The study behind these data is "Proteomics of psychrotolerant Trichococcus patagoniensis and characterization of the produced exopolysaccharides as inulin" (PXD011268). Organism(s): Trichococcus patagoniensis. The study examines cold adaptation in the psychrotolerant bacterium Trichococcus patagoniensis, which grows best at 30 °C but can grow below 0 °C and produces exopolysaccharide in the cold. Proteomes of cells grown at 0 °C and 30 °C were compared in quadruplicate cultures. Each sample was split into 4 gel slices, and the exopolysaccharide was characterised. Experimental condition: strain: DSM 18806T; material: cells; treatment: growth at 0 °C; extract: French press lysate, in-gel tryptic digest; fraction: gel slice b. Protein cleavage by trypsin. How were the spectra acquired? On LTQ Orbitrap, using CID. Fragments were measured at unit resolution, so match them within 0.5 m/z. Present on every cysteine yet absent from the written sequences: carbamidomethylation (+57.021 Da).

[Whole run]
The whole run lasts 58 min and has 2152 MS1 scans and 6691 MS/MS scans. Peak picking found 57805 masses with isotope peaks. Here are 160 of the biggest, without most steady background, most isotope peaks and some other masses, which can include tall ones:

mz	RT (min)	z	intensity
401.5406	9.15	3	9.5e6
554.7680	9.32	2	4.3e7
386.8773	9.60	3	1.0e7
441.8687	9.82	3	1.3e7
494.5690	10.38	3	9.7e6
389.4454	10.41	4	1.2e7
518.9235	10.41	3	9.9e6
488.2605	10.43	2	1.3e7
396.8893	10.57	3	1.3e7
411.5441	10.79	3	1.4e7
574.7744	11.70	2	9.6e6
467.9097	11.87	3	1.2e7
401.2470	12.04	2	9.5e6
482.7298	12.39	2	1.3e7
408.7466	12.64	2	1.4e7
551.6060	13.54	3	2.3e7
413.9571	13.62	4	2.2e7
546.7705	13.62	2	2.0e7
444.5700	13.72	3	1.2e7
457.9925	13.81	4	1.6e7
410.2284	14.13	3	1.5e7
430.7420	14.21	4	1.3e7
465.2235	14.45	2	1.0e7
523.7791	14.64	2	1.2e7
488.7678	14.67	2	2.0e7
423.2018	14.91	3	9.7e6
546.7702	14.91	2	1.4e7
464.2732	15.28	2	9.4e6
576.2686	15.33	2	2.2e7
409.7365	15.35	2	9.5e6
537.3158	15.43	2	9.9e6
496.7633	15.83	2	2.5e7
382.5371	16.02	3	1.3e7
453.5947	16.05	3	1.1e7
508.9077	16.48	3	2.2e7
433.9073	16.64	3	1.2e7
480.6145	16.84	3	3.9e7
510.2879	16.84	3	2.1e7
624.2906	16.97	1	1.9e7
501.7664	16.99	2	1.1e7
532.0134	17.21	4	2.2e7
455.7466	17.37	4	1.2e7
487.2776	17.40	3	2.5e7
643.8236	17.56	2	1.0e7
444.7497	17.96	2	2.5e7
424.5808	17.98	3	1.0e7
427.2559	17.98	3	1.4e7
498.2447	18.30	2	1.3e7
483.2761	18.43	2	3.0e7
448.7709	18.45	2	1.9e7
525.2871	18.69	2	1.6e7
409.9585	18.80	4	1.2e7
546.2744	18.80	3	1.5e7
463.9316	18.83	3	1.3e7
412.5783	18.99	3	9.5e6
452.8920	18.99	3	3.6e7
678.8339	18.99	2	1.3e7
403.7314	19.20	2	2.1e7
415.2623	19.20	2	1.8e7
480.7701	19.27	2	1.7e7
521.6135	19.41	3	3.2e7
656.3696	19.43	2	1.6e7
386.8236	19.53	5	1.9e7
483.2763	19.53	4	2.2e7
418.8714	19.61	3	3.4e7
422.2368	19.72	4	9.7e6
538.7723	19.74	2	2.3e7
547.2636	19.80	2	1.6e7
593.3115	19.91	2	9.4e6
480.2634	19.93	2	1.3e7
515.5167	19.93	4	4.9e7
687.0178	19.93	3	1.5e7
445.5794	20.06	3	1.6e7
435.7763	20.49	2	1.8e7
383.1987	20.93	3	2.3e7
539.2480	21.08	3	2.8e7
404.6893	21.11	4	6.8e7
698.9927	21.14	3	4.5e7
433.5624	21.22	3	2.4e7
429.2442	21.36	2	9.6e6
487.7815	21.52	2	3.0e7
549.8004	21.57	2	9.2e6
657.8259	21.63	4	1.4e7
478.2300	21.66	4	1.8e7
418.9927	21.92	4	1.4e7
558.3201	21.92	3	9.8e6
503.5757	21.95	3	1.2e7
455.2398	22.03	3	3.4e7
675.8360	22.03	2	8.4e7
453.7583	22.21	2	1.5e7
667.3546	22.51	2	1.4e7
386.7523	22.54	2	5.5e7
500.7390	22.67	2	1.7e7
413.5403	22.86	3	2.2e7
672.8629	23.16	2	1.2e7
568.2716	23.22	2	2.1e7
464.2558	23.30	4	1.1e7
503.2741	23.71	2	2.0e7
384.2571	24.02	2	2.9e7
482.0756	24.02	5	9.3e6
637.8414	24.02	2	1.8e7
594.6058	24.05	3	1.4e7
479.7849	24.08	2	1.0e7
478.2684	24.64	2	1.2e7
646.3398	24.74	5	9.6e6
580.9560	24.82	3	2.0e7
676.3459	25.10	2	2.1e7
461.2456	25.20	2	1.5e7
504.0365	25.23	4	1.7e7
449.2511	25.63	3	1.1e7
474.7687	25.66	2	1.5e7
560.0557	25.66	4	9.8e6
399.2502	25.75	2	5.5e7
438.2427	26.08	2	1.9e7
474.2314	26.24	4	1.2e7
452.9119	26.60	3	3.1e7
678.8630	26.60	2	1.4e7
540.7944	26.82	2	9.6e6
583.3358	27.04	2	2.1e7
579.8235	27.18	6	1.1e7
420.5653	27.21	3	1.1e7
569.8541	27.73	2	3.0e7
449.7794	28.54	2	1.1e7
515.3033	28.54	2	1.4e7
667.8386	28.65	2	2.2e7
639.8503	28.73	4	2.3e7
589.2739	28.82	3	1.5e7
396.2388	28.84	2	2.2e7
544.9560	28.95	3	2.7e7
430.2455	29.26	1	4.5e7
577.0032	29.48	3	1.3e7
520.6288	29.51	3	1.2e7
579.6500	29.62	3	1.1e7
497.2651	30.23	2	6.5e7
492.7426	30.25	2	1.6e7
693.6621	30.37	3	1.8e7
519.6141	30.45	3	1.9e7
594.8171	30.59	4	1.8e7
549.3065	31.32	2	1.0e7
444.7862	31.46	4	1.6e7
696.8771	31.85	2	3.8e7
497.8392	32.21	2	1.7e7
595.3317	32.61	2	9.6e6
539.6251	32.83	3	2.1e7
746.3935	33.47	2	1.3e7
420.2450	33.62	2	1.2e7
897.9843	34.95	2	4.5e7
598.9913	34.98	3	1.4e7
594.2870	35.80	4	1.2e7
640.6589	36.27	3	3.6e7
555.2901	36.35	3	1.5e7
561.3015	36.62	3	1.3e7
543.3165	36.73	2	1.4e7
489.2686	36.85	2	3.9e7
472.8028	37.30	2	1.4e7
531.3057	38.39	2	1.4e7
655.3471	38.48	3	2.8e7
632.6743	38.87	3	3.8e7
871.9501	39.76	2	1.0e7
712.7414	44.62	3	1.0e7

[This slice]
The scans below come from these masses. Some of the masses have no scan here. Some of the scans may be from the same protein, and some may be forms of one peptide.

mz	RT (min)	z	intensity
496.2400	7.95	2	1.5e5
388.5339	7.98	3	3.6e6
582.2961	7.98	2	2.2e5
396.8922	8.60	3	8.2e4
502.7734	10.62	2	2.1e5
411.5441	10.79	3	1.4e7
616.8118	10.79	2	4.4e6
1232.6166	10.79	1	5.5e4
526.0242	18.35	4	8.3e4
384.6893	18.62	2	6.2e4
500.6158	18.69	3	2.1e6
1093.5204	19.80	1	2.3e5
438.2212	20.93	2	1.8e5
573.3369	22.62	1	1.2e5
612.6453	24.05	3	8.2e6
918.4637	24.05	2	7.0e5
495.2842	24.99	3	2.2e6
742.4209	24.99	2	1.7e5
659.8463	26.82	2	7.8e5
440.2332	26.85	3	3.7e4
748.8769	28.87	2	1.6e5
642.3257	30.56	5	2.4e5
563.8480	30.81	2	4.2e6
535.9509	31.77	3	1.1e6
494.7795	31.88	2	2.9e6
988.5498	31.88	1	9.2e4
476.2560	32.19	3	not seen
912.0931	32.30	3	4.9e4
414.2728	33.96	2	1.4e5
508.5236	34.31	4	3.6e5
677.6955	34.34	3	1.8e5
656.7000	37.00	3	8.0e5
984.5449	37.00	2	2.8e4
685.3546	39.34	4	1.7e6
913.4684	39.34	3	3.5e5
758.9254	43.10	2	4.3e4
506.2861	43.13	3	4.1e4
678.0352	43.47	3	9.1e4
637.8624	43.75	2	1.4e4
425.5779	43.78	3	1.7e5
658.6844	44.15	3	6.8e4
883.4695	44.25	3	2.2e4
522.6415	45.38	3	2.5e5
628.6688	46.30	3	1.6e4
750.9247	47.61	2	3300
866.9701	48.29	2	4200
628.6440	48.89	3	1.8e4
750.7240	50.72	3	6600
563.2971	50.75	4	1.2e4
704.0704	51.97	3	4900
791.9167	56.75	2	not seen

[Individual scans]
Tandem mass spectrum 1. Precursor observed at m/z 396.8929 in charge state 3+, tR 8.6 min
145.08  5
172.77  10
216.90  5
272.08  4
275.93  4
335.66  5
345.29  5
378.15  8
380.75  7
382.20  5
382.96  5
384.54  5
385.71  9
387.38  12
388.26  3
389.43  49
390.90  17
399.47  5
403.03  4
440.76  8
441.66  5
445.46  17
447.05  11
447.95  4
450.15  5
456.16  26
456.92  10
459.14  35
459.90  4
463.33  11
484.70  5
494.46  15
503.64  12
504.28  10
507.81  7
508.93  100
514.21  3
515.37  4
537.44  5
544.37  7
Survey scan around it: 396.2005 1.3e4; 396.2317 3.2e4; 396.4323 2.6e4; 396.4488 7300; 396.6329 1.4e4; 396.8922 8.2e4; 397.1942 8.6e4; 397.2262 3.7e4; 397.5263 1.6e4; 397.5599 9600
Annotated peaks:
145.08,a2
272.08,b3
345.29,y5^2
390.90,prec-H2O^3
459.14,y7^2
507.81,b9^2
508.93,y8^2
Likeliest peptide: TAVLDKEEKR, probability 0.99

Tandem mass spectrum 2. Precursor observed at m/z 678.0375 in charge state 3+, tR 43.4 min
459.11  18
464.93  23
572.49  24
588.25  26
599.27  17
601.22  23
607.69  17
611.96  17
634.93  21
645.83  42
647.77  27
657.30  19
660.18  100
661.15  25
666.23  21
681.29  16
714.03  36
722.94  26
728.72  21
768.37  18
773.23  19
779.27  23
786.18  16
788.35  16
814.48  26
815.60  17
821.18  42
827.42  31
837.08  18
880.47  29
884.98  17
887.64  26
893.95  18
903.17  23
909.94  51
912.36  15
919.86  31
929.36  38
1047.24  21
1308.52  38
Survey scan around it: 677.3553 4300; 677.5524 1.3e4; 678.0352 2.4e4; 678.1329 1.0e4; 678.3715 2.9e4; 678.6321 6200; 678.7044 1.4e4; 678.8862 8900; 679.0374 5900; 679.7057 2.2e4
Annotated peaks:
464.93,y8^2
588.25,y5
657.30,b14-H2O^2
666.23,b14^2
714.03,b15-H2O^2
722.94,b15^2
773.23,b16^2
884.98,b18-H2O^2
893.95,b18^2
929.36,b19^2
Likeliest peptide: GGGKGGLLDEYGINLTQLAR, probability 0.90

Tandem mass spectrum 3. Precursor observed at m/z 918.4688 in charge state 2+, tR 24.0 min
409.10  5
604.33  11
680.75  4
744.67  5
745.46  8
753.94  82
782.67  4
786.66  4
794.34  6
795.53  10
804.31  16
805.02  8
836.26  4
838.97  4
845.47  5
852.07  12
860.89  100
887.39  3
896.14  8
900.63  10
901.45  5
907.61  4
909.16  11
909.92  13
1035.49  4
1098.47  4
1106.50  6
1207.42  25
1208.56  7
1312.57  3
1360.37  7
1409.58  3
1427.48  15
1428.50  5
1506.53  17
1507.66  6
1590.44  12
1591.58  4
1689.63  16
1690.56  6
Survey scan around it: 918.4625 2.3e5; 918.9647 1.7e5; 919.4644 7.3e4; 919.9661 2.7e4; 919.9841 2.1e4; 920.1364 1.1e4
Annotated peaks:
604.33,y10^2
744.67,y13-H2O^2
753.94,y13^2
794.34,y6
795.53,y14-H2O^2 or b14^2
804.31,y14^2
845.47,b15^2
852.07,y15-H2O^2
860.89,y15^2
909.16,prec-H2O^2
1035.49,y8
1106.50,y9
1207.42,y10
1208.56,y10 M+1
1312.57,b12
1427.48,b13
1428.50,b13 M+1
1506.53,y13
1507.66,y13 M+1
1590.44,b14
1591.58,b14 M+1
1689.63,b15
1690.56,b15 M+1
Likeliest peptide: DLTPSDTAQLNRDYVK, probability 0.99

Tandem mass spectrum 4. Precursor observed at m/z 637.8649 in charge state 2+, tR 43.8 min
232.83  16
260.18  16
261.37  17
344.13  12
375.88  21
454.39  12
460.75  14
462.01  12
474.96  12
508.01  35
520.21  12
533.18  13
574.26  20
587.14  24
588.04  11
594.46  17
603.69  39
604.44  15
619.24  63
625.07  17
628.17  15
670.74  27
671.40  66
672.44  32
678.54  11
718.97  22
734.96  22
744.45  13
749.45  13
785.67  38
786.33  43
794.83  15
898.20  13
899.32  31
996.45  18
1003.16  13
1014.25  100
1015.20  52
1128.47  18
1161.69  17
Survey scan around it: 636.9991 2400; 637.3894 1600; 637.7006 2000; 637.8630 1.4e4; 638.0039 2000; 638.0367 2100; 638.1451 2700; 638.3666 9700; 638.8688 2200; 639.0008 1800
Annotated peaks:
260.18,y2
375.88,b3
508.01,y8^2
574.26,y4
671.40,y5
672.44,y5 M+1
786.33,y6
899.32,y7
996.45,y8-H2O
1014.25,y8
1015.20,y8 M+1
1128.47,b9
1161.69,y9
Likeliest peptide: LFDIDPWKIK, probability 0.99

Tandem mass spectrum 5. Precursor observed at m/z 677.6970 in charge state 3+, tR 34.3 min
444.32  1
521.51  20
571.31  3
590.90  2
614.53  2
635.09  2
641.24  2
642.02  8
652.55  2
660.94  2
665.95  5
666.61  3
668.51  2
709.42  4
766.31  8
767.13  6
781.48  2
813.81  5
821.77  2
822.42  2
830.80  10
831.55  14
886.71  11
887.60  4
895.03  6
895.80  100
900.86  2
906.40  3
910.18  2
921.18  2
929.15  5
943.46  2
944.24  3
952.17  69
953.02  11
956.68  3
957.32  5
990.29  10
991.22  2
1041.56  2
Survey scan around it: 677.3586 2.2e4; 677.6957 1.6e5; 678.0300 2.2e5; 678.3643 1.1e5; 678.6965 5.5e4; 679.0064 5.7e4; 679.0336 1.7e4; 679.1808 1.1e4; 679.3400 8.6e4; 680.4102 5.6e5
Annotated peaks:
521.51,y8^2
652.55,y10^2
665.95,b11^2
709.42,y11^2
766.31,y12^2
830.80,y13^2
886.71,y14-H2O^2
895.80,y14^2
929.15,b15^2
952.17,y15^2
990.29,b8
991.22,b8 M+1
1041.56,y8
Likeliest peptide: KIEENNFDIINQIRER, probability 0.99

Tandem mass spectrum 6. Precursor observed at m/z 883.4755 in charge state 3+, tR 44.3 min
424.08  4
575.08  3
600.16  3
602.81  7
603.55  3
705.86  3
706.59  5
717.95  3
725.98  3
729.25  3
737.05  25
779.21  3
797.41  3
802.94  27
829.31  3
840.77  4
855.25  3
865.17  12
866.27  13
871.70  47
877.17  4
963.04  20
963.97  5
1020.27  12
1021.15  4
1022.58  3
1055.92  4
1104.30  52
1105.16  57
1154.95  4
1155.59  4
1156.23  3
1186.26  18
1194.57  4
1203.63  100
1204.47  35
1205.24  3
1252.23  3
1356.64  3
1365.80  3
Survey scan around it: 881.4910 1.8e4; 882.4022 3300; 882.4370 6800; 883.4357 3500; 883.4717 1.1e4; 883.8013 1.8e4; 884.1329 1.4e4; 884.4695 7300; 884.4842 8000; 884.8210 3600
Annotated peaks:
737.05,y20^3
779.21,y13^2
802.94,y22^3
871.70,y7
877.17,y15^2
963.04,y17^2
1020.27,y18^2
1055.92,y19^2
1104.30,y20^2
1186.26,b22-H2O^2
1203.63,y22^2
1356.64,y11
Likeliest peptide: QNPTPADGDPVVTEQDIQKIIEIK, probability 0.90

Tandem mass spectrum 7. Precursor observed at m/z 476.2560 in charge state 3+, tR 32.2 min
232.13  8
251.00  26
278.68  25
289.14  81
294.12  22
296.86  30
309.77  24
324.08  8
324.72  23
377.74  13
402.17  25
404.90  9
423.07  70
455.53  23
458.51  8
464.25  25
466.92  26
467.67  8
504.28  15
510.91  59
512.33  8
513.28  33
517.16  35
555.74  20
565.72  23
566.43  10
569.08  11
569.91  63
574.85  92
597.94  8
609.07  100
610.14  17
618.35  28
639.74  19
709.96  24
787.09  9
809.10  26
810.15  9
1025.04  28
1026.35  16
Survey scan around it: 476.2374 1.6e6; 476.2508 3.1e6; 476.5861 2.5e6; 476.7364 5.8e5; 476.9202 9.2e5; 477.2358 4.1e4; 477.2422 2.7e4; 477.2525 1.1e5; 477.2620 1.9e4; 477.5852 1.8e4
Annotated peaks:
232.13,y2
251.00,a2
289.14,y3
309.77,y6^2
402.17,y4
404.90,b7^2
455.53,b8^2
504.28,b9-H2O^2
513.28,b9^2
517.16,y5
565.72,y11-H2O^2
569.91,b10^2
574.85,y11^2
597.94,b11^2
809.10,b7
810.15,b7 M+1
Likeliest peptide: DYVKGFVTDIGGR, probability 0.90

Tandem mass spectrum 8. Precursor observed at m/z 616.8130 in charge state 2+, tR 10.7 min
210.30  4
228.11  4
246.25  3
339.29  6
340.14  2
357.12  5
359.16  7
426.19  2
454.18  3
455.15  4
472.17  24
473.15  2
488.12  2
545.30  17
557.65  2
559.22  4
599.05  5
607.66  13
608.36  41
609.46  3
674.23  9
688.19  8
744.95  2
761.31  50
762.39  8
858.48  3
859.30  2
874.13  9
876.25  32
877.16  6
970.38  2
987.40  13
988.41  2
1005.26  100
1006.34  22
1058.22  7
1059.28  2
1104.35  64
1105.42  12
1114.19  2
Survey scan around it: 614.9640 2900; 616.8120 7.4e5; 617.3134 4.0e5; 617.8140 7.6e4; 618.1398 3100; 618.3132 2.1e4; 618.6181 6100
Annotated peaks:
246.25,y2
357.12,b3
359.16,y3
454.18,b4-H2O
455.15,b4-NH3
472.17,b4
473.15,b4 M+1
488.12,y4
545.30,y5
559.22,b5
607.66,prec-H2O^2
674.23,y6
688.19,b6
761.31,y7
762.39,y7 M+1
874.13,b8
876.25,y8
877.16,y8 M+1
970.38,b9-NH3
987.40,b9
1005.26,y9
1006.34,y9 M+1
1104.35,y10
1105.42,y10 M+1
Likeliest peptide: KVEDSEGEIAR, probability 0.99

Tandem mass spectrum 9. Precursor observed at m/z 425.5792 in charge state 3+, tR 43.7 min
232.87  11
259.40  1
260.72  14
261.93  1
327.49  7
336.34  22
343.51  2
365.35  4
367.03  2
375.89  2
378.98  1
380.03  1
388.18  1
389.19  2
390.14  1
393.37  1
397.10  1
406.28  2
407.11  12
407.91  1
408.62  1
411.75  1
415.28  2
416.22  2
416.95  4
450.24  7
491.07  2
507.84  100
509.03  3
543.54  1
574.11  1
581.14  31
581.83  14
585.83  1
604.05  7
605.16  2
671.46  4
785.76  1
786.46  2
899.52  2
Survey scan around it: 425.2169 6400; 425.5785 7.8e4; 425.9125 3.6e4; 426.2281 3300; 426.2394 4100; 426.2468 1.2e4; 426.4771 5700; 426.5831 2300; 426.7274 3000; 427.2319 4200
Annotated peaks:
232.87,a2
336.34,y5^2
450.24,y7^2
507.84,y8^2
581.14,y9^2
604.05,b5
605.16,b5 M+1
671.46,y5
Likeliest peptide: LFDIDPWKIK, probability 0.99

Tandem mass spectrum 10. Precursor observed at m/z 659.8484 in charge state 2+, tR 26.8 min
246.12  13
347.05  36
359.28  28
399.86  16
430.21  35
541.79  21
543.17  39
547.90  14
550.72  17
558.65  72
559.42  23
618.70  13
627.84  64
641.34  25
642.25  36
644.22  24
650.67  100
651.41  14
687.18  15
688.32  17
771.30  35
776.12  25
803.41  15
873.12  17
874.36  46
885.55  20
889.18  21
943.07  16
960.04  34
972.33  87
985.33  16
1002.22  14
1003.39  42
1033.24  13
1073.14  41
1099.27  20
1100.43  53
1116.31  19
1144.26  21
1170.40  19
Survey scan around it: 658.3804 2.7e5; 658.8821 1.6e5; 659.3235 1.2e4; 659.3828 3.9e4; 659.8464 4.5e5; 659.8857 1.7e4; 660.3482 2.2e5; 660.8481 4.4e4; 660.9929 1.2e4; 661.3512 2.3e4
Annotated peaks:
246.12,y2
347.05,b3
359.28,y3
430.21,y4
541.79,y10-H2O^2
543.17,y5
547.90,b5
550.72,y10^2
644.22,b6-NH3
650.67,prec-H2O^2
771.30,y7
776.12,b7
885.55,y8
889.18,b8
960.04,b9
972.33,y9
1073.14,b10
1100.43,y10
1144.26,b11
Likeliest peptide: M(ox)AQSNIDLALAR, probability 0.99

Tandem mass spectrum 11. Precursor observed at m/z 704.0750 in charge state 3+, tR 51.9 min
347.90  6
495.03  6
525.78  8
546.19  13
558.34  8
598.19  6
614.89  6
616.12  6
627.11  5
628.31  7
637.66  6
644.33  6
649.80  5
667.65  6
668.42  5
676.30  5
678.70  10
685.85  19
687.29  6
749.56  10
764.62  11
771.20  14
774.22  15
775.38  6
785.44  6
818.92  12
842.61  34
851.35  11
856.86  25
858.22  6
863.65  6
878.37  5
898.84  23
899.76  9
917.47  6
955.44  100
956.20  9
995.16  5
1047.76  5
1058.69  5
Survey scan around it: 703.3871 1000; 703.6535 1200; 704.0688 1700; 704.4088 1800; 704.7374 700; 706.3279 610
Annotated peaks:
558.34,y11^2
614.89,y12^2
749.56,y15^2
774.22,y7
775.38,y7 M+1
842.61,y17^2
898.84,y18^2
955.44,y19^2
Likeliest peptide: SIIIDAVGLLAGGRGSNDLIR, probability 0.90

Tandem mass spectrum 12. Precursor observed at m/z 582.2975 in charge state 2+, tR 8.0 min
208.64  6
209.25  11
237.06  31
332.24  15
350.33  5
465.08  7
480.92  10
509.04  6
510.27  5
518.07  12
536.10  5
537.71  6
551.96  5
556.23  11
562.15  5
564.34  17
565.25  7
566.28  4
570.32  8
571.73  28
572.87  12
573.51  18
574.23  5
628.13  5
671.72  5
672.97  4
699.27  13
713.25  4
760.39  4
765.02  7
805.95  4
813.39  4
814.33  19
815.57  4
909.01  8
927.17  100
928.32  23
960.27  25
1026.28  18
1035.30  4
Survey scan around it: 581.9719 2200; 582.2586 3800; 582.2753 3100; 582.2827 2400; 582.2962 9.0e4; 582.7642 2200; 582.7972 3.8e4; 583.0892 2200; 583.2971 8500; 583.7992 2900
Annotated peaks:
237.06,b2
332.24,b3-H2O
465.08,b4
480.92,b9^2
518.07,b5-H2O
536.10,b5
628.13,y6
699.27,y7
760.39,b7
813.39,b8-H2O
814.33,y8
927.17,y9
928.32,y9 M+1
960.27,b9
1026.28,y10
Likeliest peptide: HVIDASHAEGK, probability 0.99

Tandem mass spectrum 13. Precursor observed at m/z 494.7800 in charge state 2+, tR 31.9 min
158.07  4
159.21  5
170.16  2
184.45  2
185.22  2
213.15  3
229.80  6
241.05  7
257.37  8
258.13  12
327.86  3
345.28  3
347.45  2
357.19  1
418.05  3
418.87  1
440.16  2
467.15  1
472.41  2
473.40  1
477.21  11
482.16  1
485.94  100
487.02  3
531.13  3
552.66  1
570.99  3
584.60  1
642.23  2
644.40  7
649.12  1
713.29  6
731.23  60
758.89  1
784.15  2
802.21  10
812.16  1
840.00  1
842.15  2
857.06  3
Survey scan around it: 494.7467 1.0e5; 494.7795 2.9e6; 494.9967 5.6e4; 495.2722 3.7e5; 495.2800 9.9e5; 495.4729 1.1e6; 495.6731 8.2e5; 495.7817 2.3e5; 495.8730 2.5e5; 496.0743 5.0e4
Annotated peaks:
258.13,b2 or y2-H2O
418.05,y4
440.16,b4-H2O
485.94,prec-H2O^2
531.13,y5
570.99,b5
644.40,y6
731.23,y7
784.15,y8-H2O
802.21,y8
Likeliest peptide: WASLLAAEK, probability 0.99

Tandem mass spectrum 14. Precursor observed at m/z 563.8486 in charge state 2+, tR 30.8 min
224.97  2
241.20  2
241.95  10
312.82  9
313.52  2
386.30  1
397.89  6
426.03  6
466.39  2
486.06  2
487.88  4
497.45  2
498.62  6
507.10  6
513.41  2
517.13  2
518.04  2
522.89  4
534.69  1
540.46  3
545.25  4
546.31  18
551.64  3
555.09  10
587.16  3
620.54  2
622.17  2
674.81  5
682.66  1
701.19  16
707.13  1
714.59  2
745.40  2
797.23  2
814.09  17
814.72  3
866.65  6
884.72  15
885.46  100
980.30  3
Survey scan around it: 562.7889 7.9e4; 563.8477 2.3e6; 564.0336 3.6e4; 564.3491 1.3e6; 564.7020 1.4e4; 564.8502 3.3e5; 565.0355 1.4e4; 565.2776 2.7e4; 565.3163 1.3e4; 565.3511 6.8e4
Annotated peaks:
224.97,b2-NH3
241.95,b2
312.82,b3
426.03,b4
507.10,y9^2
587.16,y5
622.17,b6-NH3
701.19,y6
814.09,y7
885.46,y8
980.30,b9
Likeliest peptide: LQAINVEVIK, probability 0.99

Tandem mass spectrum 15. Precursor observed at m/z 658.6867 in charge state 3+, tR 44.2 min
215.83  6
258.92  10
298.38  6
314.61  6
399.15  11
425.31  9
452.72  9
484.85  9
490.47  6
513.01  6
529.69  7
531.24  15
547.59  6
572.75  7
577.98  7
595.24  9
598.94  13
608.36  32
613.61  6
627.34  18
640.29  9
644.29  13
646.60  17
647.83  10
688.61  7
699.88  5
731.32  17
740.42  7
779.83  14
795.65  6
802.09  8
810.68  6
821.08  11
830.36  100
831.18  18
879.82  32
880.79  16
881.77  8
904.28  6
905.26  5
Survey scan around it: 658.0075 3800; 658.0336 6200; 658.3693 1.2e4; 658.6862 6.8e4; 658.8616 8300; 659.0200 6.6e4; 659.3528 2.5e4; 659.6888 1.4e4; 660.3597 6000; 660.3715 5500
Annotated peaks:
399.15,b4-NH3
484.85,b9-H2O^2
531.24,y5
572.75,y10^2
608.36,y11^2
627.34,y6-NH3
644.29,y6 or b6
731.32,y7
779.83,y14^2
830.36,b8 or y15^2
879.82,y16^2
Likeliest peptide: TNVTDLDARWASLLAAEK, probability 0.90

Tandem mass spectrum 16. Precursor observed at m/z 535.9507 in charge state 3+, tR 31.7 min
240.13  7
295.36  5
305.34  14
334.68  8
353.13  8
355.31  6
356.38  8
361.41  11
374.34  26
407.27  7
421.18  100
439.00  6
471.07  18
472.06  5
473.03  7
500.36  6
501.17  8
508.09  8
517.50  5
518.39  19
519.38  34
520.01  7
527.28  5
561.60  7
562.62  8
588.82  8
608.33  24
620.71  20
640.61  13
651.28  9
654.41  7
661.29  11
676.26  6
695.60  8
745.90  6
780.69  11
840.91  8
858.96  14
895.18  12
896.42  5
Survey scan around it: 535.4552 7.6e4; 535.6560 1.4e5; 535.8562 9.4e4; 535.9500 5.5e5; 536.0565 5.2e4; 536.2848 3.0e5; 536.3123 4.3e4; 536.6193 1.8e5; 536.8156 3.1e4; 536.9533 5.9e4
Annotated peaks:
374.34,b3 or y6^2
421.18,b8-H2O^2
661.29,a6
676.26,y5
Likeliest peptide: ILM(ox)EDAGIAPLYQR, probability 0.45

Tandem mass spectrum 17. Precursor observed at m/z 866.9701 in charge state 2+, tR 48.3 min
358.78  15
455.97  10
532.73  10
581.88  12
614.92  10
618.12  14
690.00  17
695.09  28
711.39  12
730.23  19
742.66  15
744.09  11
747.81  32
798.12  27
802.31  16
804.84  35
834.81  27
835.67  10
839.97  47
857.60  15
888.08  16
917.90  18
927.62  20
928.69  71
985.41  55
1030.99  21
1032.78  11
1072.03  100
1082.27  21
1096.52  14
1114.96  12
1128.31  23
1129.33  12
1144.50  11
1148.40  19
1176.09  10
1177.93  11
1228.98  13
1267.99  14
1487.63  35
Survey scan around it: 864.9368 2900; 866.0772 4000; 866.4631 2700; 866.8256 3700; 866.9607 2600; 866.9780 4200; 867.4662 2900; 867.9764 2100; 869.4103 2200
Annotated peaks:
455.97,b5
730.23,b7-H2O
928.69,y8
985.41,y9
1128.31,b11-NH3
1129.33,b11-NH3 M+1
1148.40,y10
1487.63,b14
Likeliest peptide: GGLLDEYGINLTQLAR, probability 0.90

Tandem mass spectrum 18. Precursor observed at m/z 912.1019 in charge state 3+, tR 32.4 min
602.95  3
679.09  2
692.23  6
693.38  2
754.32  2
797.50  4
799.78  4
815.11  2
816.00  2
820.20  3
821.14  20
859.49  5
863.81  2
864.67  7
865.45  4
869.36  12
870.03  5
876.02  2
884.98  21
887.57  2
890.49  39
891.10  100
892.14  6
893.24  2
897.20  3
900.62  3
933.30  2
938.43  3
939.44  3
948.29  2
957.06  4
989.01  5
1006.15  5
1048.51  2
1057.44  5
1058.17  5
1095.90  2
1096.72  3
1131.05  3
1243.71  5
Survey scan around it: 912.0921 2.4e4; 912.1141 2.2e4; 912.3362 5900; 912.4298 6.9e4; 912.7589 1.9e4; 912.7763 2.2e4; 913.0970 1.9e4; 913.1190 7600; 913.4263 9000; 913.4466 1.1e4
Annotated peaks:
692.23,y5
693.38,y5 M+1
821.14,y20^3
938.43,y15^2
989.01,y16^2
1057.44,y17^2
1096.72,y8
1131.05,y18^2
1243.71,y9
Likeliest peptide: TGDAEM(ox)HTM(ox)PTSTVFYLKFNQQR, probability 0.99

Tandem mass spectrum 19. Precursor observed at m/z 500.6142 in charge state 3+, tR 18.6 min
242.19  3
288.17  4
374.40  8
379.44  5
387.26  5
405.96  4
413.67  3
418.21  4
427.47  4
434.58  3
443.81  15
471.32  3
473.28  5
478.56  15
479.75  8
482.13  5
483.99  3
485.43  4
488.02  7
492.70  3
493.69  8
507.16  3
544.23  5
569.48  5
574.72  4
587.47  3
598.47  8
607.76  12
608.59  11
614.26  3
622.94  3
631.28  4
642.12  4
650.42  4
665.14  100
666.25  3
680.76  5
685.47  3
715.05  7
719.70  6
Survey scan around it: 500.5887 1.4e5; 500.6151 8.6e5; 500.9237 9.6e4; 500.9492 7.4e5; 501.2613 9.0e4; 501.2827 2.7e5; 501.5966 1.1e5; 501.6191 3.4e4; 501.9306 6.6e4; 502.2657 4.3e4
Annotated peaks:
569.48,y5
665.14,y12^2
715.05,y13^2
Likeliest peptide: AVLEGM(ox)EGKPVVVR, probability 0.90

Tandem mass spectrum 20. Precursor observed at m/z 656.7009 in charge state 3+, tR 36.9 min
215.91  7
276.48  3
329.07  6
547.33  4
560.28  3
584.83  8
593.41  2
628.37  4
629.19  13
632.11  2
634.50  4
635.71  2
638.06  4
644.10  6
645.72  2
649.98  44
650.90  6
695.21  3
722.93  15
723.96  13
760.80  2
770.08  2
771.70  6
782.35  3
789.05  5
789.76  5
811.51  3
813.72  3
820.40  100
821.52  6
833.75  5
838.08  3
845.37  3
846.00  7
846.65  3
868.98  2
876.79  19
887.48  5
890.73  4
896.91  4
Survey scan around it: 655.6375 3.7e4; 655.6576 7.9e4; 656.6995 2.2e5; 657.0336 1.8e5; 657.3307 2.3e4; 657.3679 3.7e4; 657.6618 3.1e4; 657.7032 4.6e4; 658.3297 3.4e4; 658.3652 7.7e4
Annotated peaks:
329.07,b3
628.37,y5-NH3
629.19,y10^2
820.40,y14^2
876.79,y15^2
Likeliest peptide: TNIPVGELLEKEQTQLR, probability 0.90

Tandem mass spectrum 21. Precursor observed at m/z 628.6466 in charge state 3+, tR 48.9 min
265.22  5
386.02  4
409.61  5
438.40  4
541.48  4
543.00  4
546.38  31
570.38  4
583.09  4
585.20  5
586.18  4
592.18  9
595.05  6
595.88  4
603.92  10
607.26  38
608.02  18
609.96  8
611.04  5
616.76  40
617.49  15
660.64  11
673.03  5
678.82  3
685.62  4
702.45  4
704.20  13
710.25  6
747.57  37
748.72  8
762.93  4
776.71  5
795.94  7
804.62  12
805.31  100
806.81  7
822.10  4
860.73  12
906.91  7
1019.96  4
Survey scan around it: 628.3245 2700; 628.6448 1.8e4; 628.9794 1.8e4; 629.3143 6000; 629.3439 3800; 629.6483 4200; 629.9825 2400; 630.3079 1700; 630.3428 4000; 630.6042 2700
Annotated peaks:
546.38,y9^2
603.92,y10^2
660.64,y11^2
704.20,y12^2
747.57,y13^2
805.31,y14^2
Likeliest peptide: M(ox)QDSSIDQVIRDFVSK, probability 0.99

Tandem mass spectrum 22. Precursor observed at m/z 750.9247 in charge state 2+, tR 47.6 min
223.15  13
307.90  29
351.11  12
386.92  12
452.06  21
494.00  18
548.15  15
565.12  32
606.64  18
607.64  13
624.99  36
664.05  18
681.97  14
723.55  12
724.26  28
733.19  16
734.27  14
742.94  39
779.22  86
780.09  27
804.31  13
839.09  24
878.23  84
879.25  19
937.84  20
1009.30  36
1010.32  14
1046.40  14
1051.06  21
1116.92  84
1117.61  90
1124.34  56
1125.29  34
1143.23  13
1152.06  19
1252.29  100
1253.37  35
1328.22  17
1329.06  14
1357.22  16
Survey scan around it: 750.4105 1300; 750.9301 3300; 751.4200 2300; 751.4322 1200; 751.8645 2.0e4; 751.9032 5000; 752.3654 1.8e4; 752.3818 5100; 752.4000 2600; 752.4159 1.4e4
Annotated peaks: none
Likeliest peptide: not identified

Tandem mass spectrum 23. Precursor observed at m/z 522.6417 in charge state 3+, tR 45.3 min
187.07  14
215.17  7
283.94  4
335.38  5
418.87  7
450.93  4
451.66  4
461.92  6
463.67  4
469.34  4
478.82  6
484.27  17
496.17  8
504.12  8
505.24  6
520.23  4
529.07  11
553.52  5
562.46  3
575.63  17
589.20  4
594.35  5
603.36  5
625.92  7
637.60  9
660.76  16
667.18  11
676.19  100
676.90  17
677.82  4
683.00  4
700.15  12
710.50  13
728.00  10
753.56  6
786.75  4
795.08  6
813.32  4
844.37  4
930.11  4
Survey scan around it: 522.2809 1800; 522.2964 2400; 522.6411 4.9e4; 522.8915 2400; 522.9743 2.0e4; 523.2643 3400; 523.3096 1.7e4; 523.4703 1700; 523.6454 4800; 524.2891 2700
Annotated peaks:
187.07,a2
215.17,b2
450.93,b8^2
484.27,y13^3
529.07,y5
575.63,b10^2
625.92,y11^2
660.76,b12^2
676.19,y12^2
700.15,b6
710.50,b13^2
753.56,y7
813.32,b7
Likeliest peptide: DVTERVLSHLLGVK, probability 0.99

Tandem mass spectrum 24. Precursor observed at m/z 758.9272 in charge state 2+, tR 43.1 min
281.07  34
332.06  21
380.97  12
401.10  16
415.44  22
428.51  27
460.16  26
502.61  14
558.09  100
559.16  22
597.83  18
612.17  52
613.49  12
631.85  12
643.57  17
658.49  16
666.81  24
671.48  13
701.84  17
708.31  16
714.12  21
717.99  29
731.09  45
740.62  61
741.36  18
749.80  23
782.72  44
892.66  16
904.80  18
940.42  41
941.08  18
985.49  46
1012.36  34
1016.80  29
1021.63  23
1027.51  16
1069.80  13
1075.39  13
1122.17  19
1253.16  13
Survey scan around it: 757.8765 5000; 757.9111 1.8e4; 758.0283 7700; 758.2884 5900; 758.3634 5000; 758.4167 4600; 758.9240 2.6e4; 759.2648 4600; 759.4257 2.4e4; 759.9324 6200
Annotated peaks:
332.06,y3
558.09,y5
559.16,y5 M+1
612.17,b6
708.31,y13^2
741.36,b7-H2O or y7-NH3
749.80,prec-H2O^2
1075.39,y10
Likeliest peptide: TVIQGLFSIPENAK, probability 0.98

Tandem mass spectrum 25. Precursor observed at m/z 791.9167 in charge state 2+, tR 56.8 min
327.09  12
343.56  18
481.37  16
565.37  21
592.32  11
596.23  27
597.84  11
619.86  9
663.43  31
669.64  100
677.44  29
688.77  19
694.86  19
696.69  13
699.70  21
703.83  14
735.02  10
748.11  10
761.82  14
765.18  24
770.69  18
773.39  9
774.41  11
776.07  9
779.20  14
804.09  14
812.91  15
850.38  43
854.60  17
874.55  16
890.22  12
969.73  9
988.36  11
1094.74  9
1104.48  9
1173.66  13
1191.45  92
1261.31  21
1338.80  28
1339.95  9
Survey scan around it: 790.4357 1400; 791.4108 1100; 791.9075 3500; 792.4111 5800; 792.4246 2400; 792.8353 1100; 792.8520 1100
Annotated peaks:
565.37,y4
596.23,y10^2
669.64,y11^2
779.20,y6
804.09,b7
850.38,y7
1104.48,a10
1191.45,y10
1261.31,b11
Likeliest peptide: IMFPMIATLNEFR, probability 0.99

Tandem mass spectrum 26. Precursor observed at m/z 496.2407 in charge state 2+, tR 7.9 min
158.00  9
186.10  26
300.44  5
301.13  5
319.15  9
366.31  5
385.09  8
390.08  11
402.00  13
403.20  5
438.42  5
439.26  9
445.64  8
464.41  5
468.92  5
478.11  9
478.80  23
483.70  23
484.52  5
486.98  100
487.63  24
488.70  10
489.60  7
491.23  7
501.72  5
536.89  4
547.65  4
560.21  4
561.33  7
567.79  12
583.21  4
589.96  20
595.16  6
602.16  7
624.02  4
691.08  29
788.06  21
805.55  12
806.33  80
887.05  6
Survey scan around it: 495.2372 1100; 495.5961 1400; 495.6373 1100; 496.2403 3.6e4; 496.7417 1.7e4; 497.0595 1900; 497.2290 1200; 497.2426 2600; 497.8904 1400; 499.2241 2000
Annotated peaks:
158.00,a2
186.10,b2 or y2-H2O
319.15,y3
385.09,b4-NH3
390.08,y4
402.00,b4
439.26,y9^2
486.98,prec-H2O^2
491.23,y5
602.16,b6
691.08,y7
788.06,b8
806.33,y8
Likeliest peptide: NADTVTADGK, probability 0.99

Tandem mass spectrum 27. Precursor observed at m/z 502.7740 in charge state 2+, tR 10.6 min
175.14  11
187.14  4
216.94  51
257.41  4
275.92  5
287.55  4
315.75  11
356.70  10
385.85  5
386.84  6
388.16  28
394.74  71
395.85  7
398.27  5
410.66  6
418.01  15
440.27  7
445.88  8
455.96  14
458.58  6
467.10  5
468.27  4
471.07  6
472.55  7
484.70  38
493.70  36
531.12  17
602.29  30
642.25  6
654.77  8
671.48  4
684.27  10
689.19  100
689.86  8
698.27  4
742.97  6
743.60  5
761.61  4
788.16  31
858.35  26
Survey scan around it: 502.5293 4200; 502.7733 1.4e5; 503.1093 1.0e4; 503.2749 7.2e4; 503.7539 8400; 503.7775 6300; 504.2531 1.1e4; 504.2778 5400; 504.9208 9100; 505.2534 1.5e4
Annotated peaks:
216.94,b2
315.75,b3
394.74,y7^2
418.01,y3
455.96,b5-H2O
493.70,prec-H2O^2
531.12,y4
602.29,y5
689.19,y6
788.16,y7
858.35,b8
Likeliest peptide: SEVSAIRDK, probability 0.99

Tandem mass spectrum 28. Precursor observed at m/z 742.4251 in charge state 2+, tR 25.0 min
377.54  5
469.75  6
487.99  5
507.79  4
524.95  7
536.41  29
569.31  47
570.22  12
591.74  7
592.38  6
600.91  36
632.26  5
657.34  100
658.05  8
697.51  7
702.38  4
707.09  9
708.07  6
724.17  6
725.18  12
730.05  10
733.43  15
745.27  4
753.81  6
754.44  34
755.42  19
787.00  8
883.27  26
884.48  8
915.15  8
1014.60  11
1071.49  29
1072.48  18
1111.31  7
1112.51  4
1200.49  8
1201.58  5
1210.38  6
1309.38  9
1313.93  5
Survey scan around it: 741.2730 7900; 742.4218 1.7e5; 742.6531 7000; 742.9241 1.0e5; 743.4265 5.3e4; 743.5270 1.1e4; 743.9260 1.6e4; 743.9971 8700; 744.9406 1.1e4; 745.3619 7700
Relative to scan 19, this peptide measures about 15.99 Da lighter. The peaks in common include scan 19's y5. Shifted by that mass, divided by the ion's charge: scan 19's y12^2 to 657.34, y13^2 to 707.09.
Annotated peaks:
377.54,y7^2
507.79,y9^2
536.41,y10^2
569.31,y5
570.22,y5 M+1
591.74,y11-H2O^2
600.91,b6 or y11^2
657.34,y12^2
707.09,y13^2
730.05,b7
733.43,prec-H2O^2
754.44,y7
755.42,y7 M+1
787.00,b8
883.27,y8
915.15,b9
1014.60,y9
1071.49,y10
1072.48,y10 M+1
1111.31,b11
1200.49,y11
1201.58,y11 M+1
1210.38,b12
1309.38,b13
Likeliest peptide: AVLEGMEGKPVVVR, probability 0.99

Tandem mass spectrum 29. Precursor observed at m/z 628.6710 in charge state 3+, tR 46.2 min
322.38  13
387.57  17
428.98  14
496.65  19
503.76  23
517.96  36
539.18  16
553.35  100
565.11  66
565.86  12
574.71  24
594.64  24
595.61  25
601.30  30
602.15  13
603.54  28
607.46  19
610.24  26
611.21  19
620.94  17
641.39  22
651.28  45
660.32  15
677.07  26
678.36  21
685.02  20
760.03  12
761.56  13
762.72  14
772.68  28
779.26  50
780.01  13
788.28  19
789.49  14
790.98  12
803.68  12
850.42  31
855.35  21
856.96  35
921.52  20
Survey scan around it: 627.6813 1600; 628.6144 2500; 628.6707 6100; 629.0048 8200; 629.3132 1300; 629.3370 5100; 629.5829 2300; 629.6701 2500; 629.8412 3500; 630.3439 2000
Compared with scan 25, this peptide measures about 301.17 Da heavier. Recurring here: scan 25's y4, y6 and y7.
Annotated peaks:
387.57,b6^2
517.96,b8^2
553.35,b9^2
565.11,y4
651.28,b11-H2O^2
678.36,y5
779.26,y6
850.42,y7
855.35,b14^2
921.52,b7
Likeliest peptide: LRIM(ox)FPM(ox)IATLNEFR, probability 0.99

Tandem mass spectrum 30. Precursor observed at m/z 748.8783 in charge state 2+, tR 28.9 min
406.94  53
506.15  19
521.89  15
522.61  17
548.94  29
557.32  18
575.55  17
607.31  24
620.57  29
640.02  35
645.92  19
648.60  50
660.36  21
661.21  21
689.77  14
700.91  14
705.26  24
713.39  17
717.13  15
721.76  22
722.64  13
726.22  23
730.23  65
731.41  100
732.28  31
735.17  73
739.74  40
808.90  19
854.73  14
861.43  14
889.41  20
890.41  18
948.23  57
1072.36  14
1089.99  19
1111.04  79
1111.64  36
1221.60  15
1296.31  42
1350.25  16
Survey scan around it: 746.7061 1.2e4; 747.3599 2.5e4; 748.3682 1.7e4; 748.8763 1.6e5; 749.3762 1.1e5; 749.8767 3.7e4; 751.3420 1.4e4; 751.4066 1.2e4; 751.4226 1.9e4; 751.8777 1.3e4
Annotated peaks:
406.94,y3
506.15,y4
548.94,b5
607.31,y5
648.60,y11^2
705.26,y12^2
717.13,y6-H2O
735.17,y6
739.74,prec-H2O^2
948.23,y8
1072.36,b10-H2O
1111.64,y9
1296.31,y11
1350.25,b12
Likeliest peptide: SLGQYNVQTVMEK, probability 0.99

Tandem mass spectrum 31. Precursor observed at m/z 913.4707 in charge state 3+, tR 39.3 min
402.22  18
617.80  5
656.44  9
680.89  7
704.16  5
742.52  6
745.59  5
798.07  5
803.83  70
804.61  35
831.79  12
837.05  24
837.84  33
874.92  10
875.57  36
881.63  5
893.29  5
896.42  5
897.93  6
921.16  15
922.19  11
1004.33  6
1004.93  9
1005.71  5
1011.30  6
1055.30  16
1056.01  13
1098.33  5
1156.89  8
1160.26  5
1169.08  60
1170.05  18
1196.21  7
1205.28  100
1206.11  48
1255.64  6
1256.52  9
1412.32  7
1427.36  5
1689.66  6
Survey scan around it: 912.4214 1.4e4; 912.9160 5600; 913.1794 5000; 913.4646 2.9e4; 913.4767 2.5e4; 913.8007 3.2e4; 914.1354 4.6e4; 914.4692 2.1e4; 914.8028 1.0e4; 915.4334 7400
Against scan 3, the neutral mass is about 902.47 Da heavier. Shared peaks include that scan's b15. Shifted by that mass, divided by the ion's charge: scan 3's y10^2 to 1055.30 (y19^2 here), y13^2 to 1205.28 (y22^2 here), y14^2 to 1255.64 (y23^2 here).
Annotated peaks:
402.22,y4
656.44,y12^2
704.16,y19^3
742.52,y20^3
803.83,y22^3
831.79,y23-H2O^3 or y23-NH3^3
837.84,y23^3
875.57,y24^3
896.42,y16-H2O^2
921.16,y9
922.19,y9 M+1
1004.93,y18^2
1011.30,b18^2
1055.30,y19^2
1156.89,y21^2
1160.26,b21-H2O^2
1169.08,b21^2
1196.21,y22-H2O^2
1205.28,y22^2
1255.64,y23^2
1689.66,b15
Likeliest peptide: DLTPSDTAQLNRDYVKGFVTDIGGR, probability 0.90

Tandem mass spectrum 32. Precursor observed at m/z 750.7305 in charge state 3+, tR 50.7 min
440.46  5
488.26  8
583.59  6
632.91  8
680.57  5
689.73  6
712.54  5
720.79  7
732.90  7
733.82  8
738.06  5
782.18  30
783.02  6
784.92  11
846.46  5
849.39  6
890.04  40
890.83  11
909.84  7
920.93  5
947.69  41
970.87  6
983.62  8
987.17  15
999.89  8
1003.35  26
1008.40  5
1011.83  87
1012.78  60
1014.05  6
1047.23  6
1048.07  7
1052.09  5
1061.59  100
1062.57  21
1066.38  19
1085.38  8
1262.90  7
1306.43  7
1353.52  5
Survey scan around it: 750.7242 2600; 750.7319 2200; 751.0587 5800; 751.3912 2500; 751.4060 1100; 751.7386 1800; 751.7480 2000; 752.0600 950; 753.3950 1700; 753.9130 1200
Annotated peaks:
782.18,y14^2
784.92,b14^2
890.04,y16^2
947.69,y17^2
987.17,b9
1003.35,y18-H2O^2 or y18-NH3^2
1011.83,y18^2
1061.59,y19^2
Likeliest peptide: KVEDSEGEIARLLQSFETAK, probability 0.99

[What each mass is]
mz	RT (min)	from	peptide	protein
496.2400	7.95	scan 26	NADTVTADGK	Phosphoenolpyruvate-protein phosphotransferase (A0A2T5IR09)
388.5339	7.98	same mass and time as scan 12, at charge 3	HVIDASHAEGK	Phosphoenolpyruvate-protein phosphotransferase (A0A2T5IR09)
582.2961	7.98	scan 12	HVIDASHAEGK	Phosphoenolpyruvate-protein phosphotransferase (A0A2T5IR09)
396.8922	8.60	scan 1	TAVLDKEEKR	Maltose phosphorylase (A0A2T5IQI5)
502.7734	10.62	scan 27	SEVSAIRDK	Phosphoenolpyruvate-protein phosphotransferase (A0A2T5IR09)
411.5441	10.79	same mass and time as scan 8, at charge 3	KVEDSEGEIAR	Phosphoenolpyruvate-protein phosphotransferase (A0A2T5IR09)
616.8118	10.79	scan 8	KVEDSEGEIAR	Phosphoenolpyruvate-protein phosphotransferase (A0A2T5IR09)
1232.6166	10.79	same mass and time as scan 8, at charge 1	KVEDSEGEIAR	Phosphoenolpyruvate-protein phosphotransferase (A0A2T5IR09)
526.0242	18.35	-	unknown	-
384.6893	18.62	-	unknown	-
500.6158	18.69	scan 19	AVLEGM(ox)EGKPVVVR	Phosphoenolpyruvate-protein phosphotransferase (A0A2T5IR09)
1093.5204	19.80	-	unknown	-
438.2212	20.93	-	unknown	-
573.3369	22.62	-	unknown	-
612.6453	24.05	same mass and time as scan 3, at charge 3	DLTPSDTAQLNRDYVK	Phosphoenolpyruvate-protein phosphotransferase (A0A2T5IR09)
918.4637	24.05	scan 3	DLTPSDTAQLNRDYVK	Phosphoenolpyruvate-protein phosphotransferase (A0A2T5IR09)
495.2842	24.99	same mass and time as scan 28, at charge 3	AVLEGMEGKPVVVR	Phosphoenolpyruvate-protein phosphotransferase (A0A2T5IR09)
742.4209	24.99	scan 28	AVLEGMEGKPVVVR	Phosphoenolpyruvate-protein phosphotransferase (A0A2T5IR09)
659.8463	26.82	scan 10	M(ox)AQSNIDLALAR	Cyclic-di-AMP phosphodiesterase (A0A2T5IIK3)
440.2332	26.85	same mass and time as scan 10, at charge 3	M(ox)AQSNIDLALAR	Cyclic-di-AMP phosphodiesterase (A0A2T5IIK3)
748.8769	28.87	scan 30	SLGQYNVQTVMEK	Cyclic-di-AMP phosphodiesterase (A0A2T5IIK3)
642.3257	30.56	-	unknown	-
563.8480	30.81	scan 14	LQAINVEVIK	Oligopeptide transport system substrate-binding protein (A0A2T5IKW5)
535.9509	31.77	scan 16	ILM(ox)EDAGIAPLYQR (only a guess)	Oligopeptide transport system substrate-binding protein (A0A2T5IKW5), if the peptide is right
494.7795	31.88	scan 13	WASLLAAEK	Oligopeptide transport system substrate-binding protein (A0A2T5IKW5)
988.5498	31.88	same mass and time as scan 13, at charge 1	WASLLAAEK	Oligopeptide transport system substrate-binding protein (A0A2T5IKW5)
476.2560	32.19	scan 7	DYVKGFVTDIGGR	Phosphoenolpyruvate-protein phosphotransferase (A0A2T5IR09)
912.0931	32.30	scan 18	TGDAEM(ox)HTM(ox)PTSTVFYLKFNQQR	Oligopeptide transport system substrate-binding protein (A0A2T5IKW5)
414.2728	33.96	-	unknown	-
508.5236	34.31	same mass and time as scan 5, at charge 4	KIEENNFDIINQIRER	Cyclic-di-AMP phosphodiesterase (A0A2T5IIK3)
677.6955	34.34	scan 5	KIEENNFDIINQIRER	Cyclic-di-AMP phosphodiesterase (A0A2T5IIK3)
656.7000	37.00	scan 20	TNIPVGELLEKEQTQLR	ATP-dependent Clp protease ATP-binding subunit ClpE (A0A2T5IR01)
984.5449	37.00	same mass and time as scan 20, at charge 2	TNIPVGELLEKEQTQLR	ATP-dependent Clp protease ATP-binding subunit ClpE (A0A2T5IR01)
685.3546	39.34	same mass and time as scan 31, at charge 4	DLTPSDTAQLNRDYVKGFVTDIGGR	Phosphoenolpyruvate-protein phosphotransferase (A0A2T5IR09)
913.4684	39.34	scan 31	DLTPSDTAQLNRDYVKGFVTDIGGR	Phosphoenolpyruvate-protein phosphotransferase (A0A2T5IR09)
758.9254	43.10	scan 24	TVIQGLFSIPENAK	DNA repair protein RecN (A0A2T5IKI4)
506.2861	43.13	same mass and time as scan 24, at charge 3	TVIQGLFSIPENAK	DNA repair protein RecN (A0A2T5IKI4)
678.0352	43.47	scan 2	GGGKGGLLDEYGINLTQLAR	ATP-dependent Clp protease ATP-binding subunit ClpE (A0A2T5IR01)
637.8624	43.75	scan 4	LFDIDPWKIK	Maltose phosphorylase (A0A2T5IQI5)
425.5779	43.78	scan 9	LFDIDPWKIK	Maltose phosphorylase (A0A2T5IQI5)
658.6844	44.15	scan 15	TNVTDLDARWASLLAAEK	Oligopeptide transport system substrate-binding protein (A0A2T5IKW5)
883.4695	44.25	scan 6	QNPTPADGDPVVTEQDIQKIIEIK	ATP-dependent Clp protease ATP-binding subunit ClpE (A0A2T5IR01)
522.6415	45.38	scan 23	DVTERVLSHLLGVK	Phosphoenolpyruvate-protein phosphotransferase (A0A2T5IR09)
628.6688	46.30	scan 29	LRIM(ox)FPM(ox)IATLNEFR	Phosphoenolpyruvate-protein phosphotransferase (A0A2T5IR09)
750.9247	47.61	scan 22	unknown	-
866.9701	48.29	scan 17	GGLLDEYGINLTQLAR	ATP-dependent Clp protease ATP-binding subunit ClpE (A0A2T5IR01)
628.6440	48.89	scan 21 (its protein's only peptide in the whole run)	M(ox)QDSSIDQVIRDFVSK	galT (rests on one peptide)
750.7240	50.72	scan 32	KVEDSEGEIARLLQSFETAK	Phosphoenolpyruvate-protein phosphotransferase (A0A2T5IR09)
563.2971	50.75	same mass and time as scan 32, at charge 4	KVEDSEGEIARLLQSFETAK	Phosphoenolpyruvate-protein phosphotransferase (A0A2T5IR09)
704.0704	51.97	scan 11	SIIIDAVGLLAGGRGSNDLIR	DNA repair protein RecN (A0A2T5IKI4)
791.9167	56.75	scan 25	IMFPMIATLNEFR	Phosphoenolpyruvate-protein phosphotransferase (A0A2T5IR09)

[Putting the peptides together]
- Scans 1, 4 and 9: 2 peptides of Maltose phosphorylase (C8U37_102181, A0A2T5IQI5). These scans cover residues 4-23 of its 759 residues.
- Scans 2, 6, 17 and 20: 4 peptides of ATP-dependent Clp protease ATP-binding subunit ClpE (C8U37_10190, A0A2T5IR01). These scans cover residues 91-110 and 386-426 of its 732 residues.
- Scans 3, 7, 8, 12, 19, 23, 25, 26, 27, 28, 29, 31 and 32: 12 peptides of Phosphoenolpyruvate-protein phosphotransferase (C8U37_10192, A0A2T5IR09). These scans cover residues 33-61, 134-147, 164-188, 260-269, 321-334, 388-402 and 489-499 of its 577 residues.
- Scans 5, 10 and 30: 3 peptides of Cyclic-di-AMP phosphodiesterase (C8U37_11363, A0A2T5IIK3). These scans cover residues 249-264, 295-306 and 621-633 of its 672 residues.
- Scans 11 and 24: 2 peptides of DNA repair protein RecN (C8U37_10989, A0A2T5IKI4). These scans cover residues 36-56 and 62-75 of its 566 residues.
- Scans 13, 14, 15 and 18: 4 peptides of Oligopeptide transport system substrate-binding protein (C8U37_10833, A0A2T5IKW5). These scans cover residues 251-260, 288-310 and 491-508 of its 558 residues. Scan 16 may belong here too.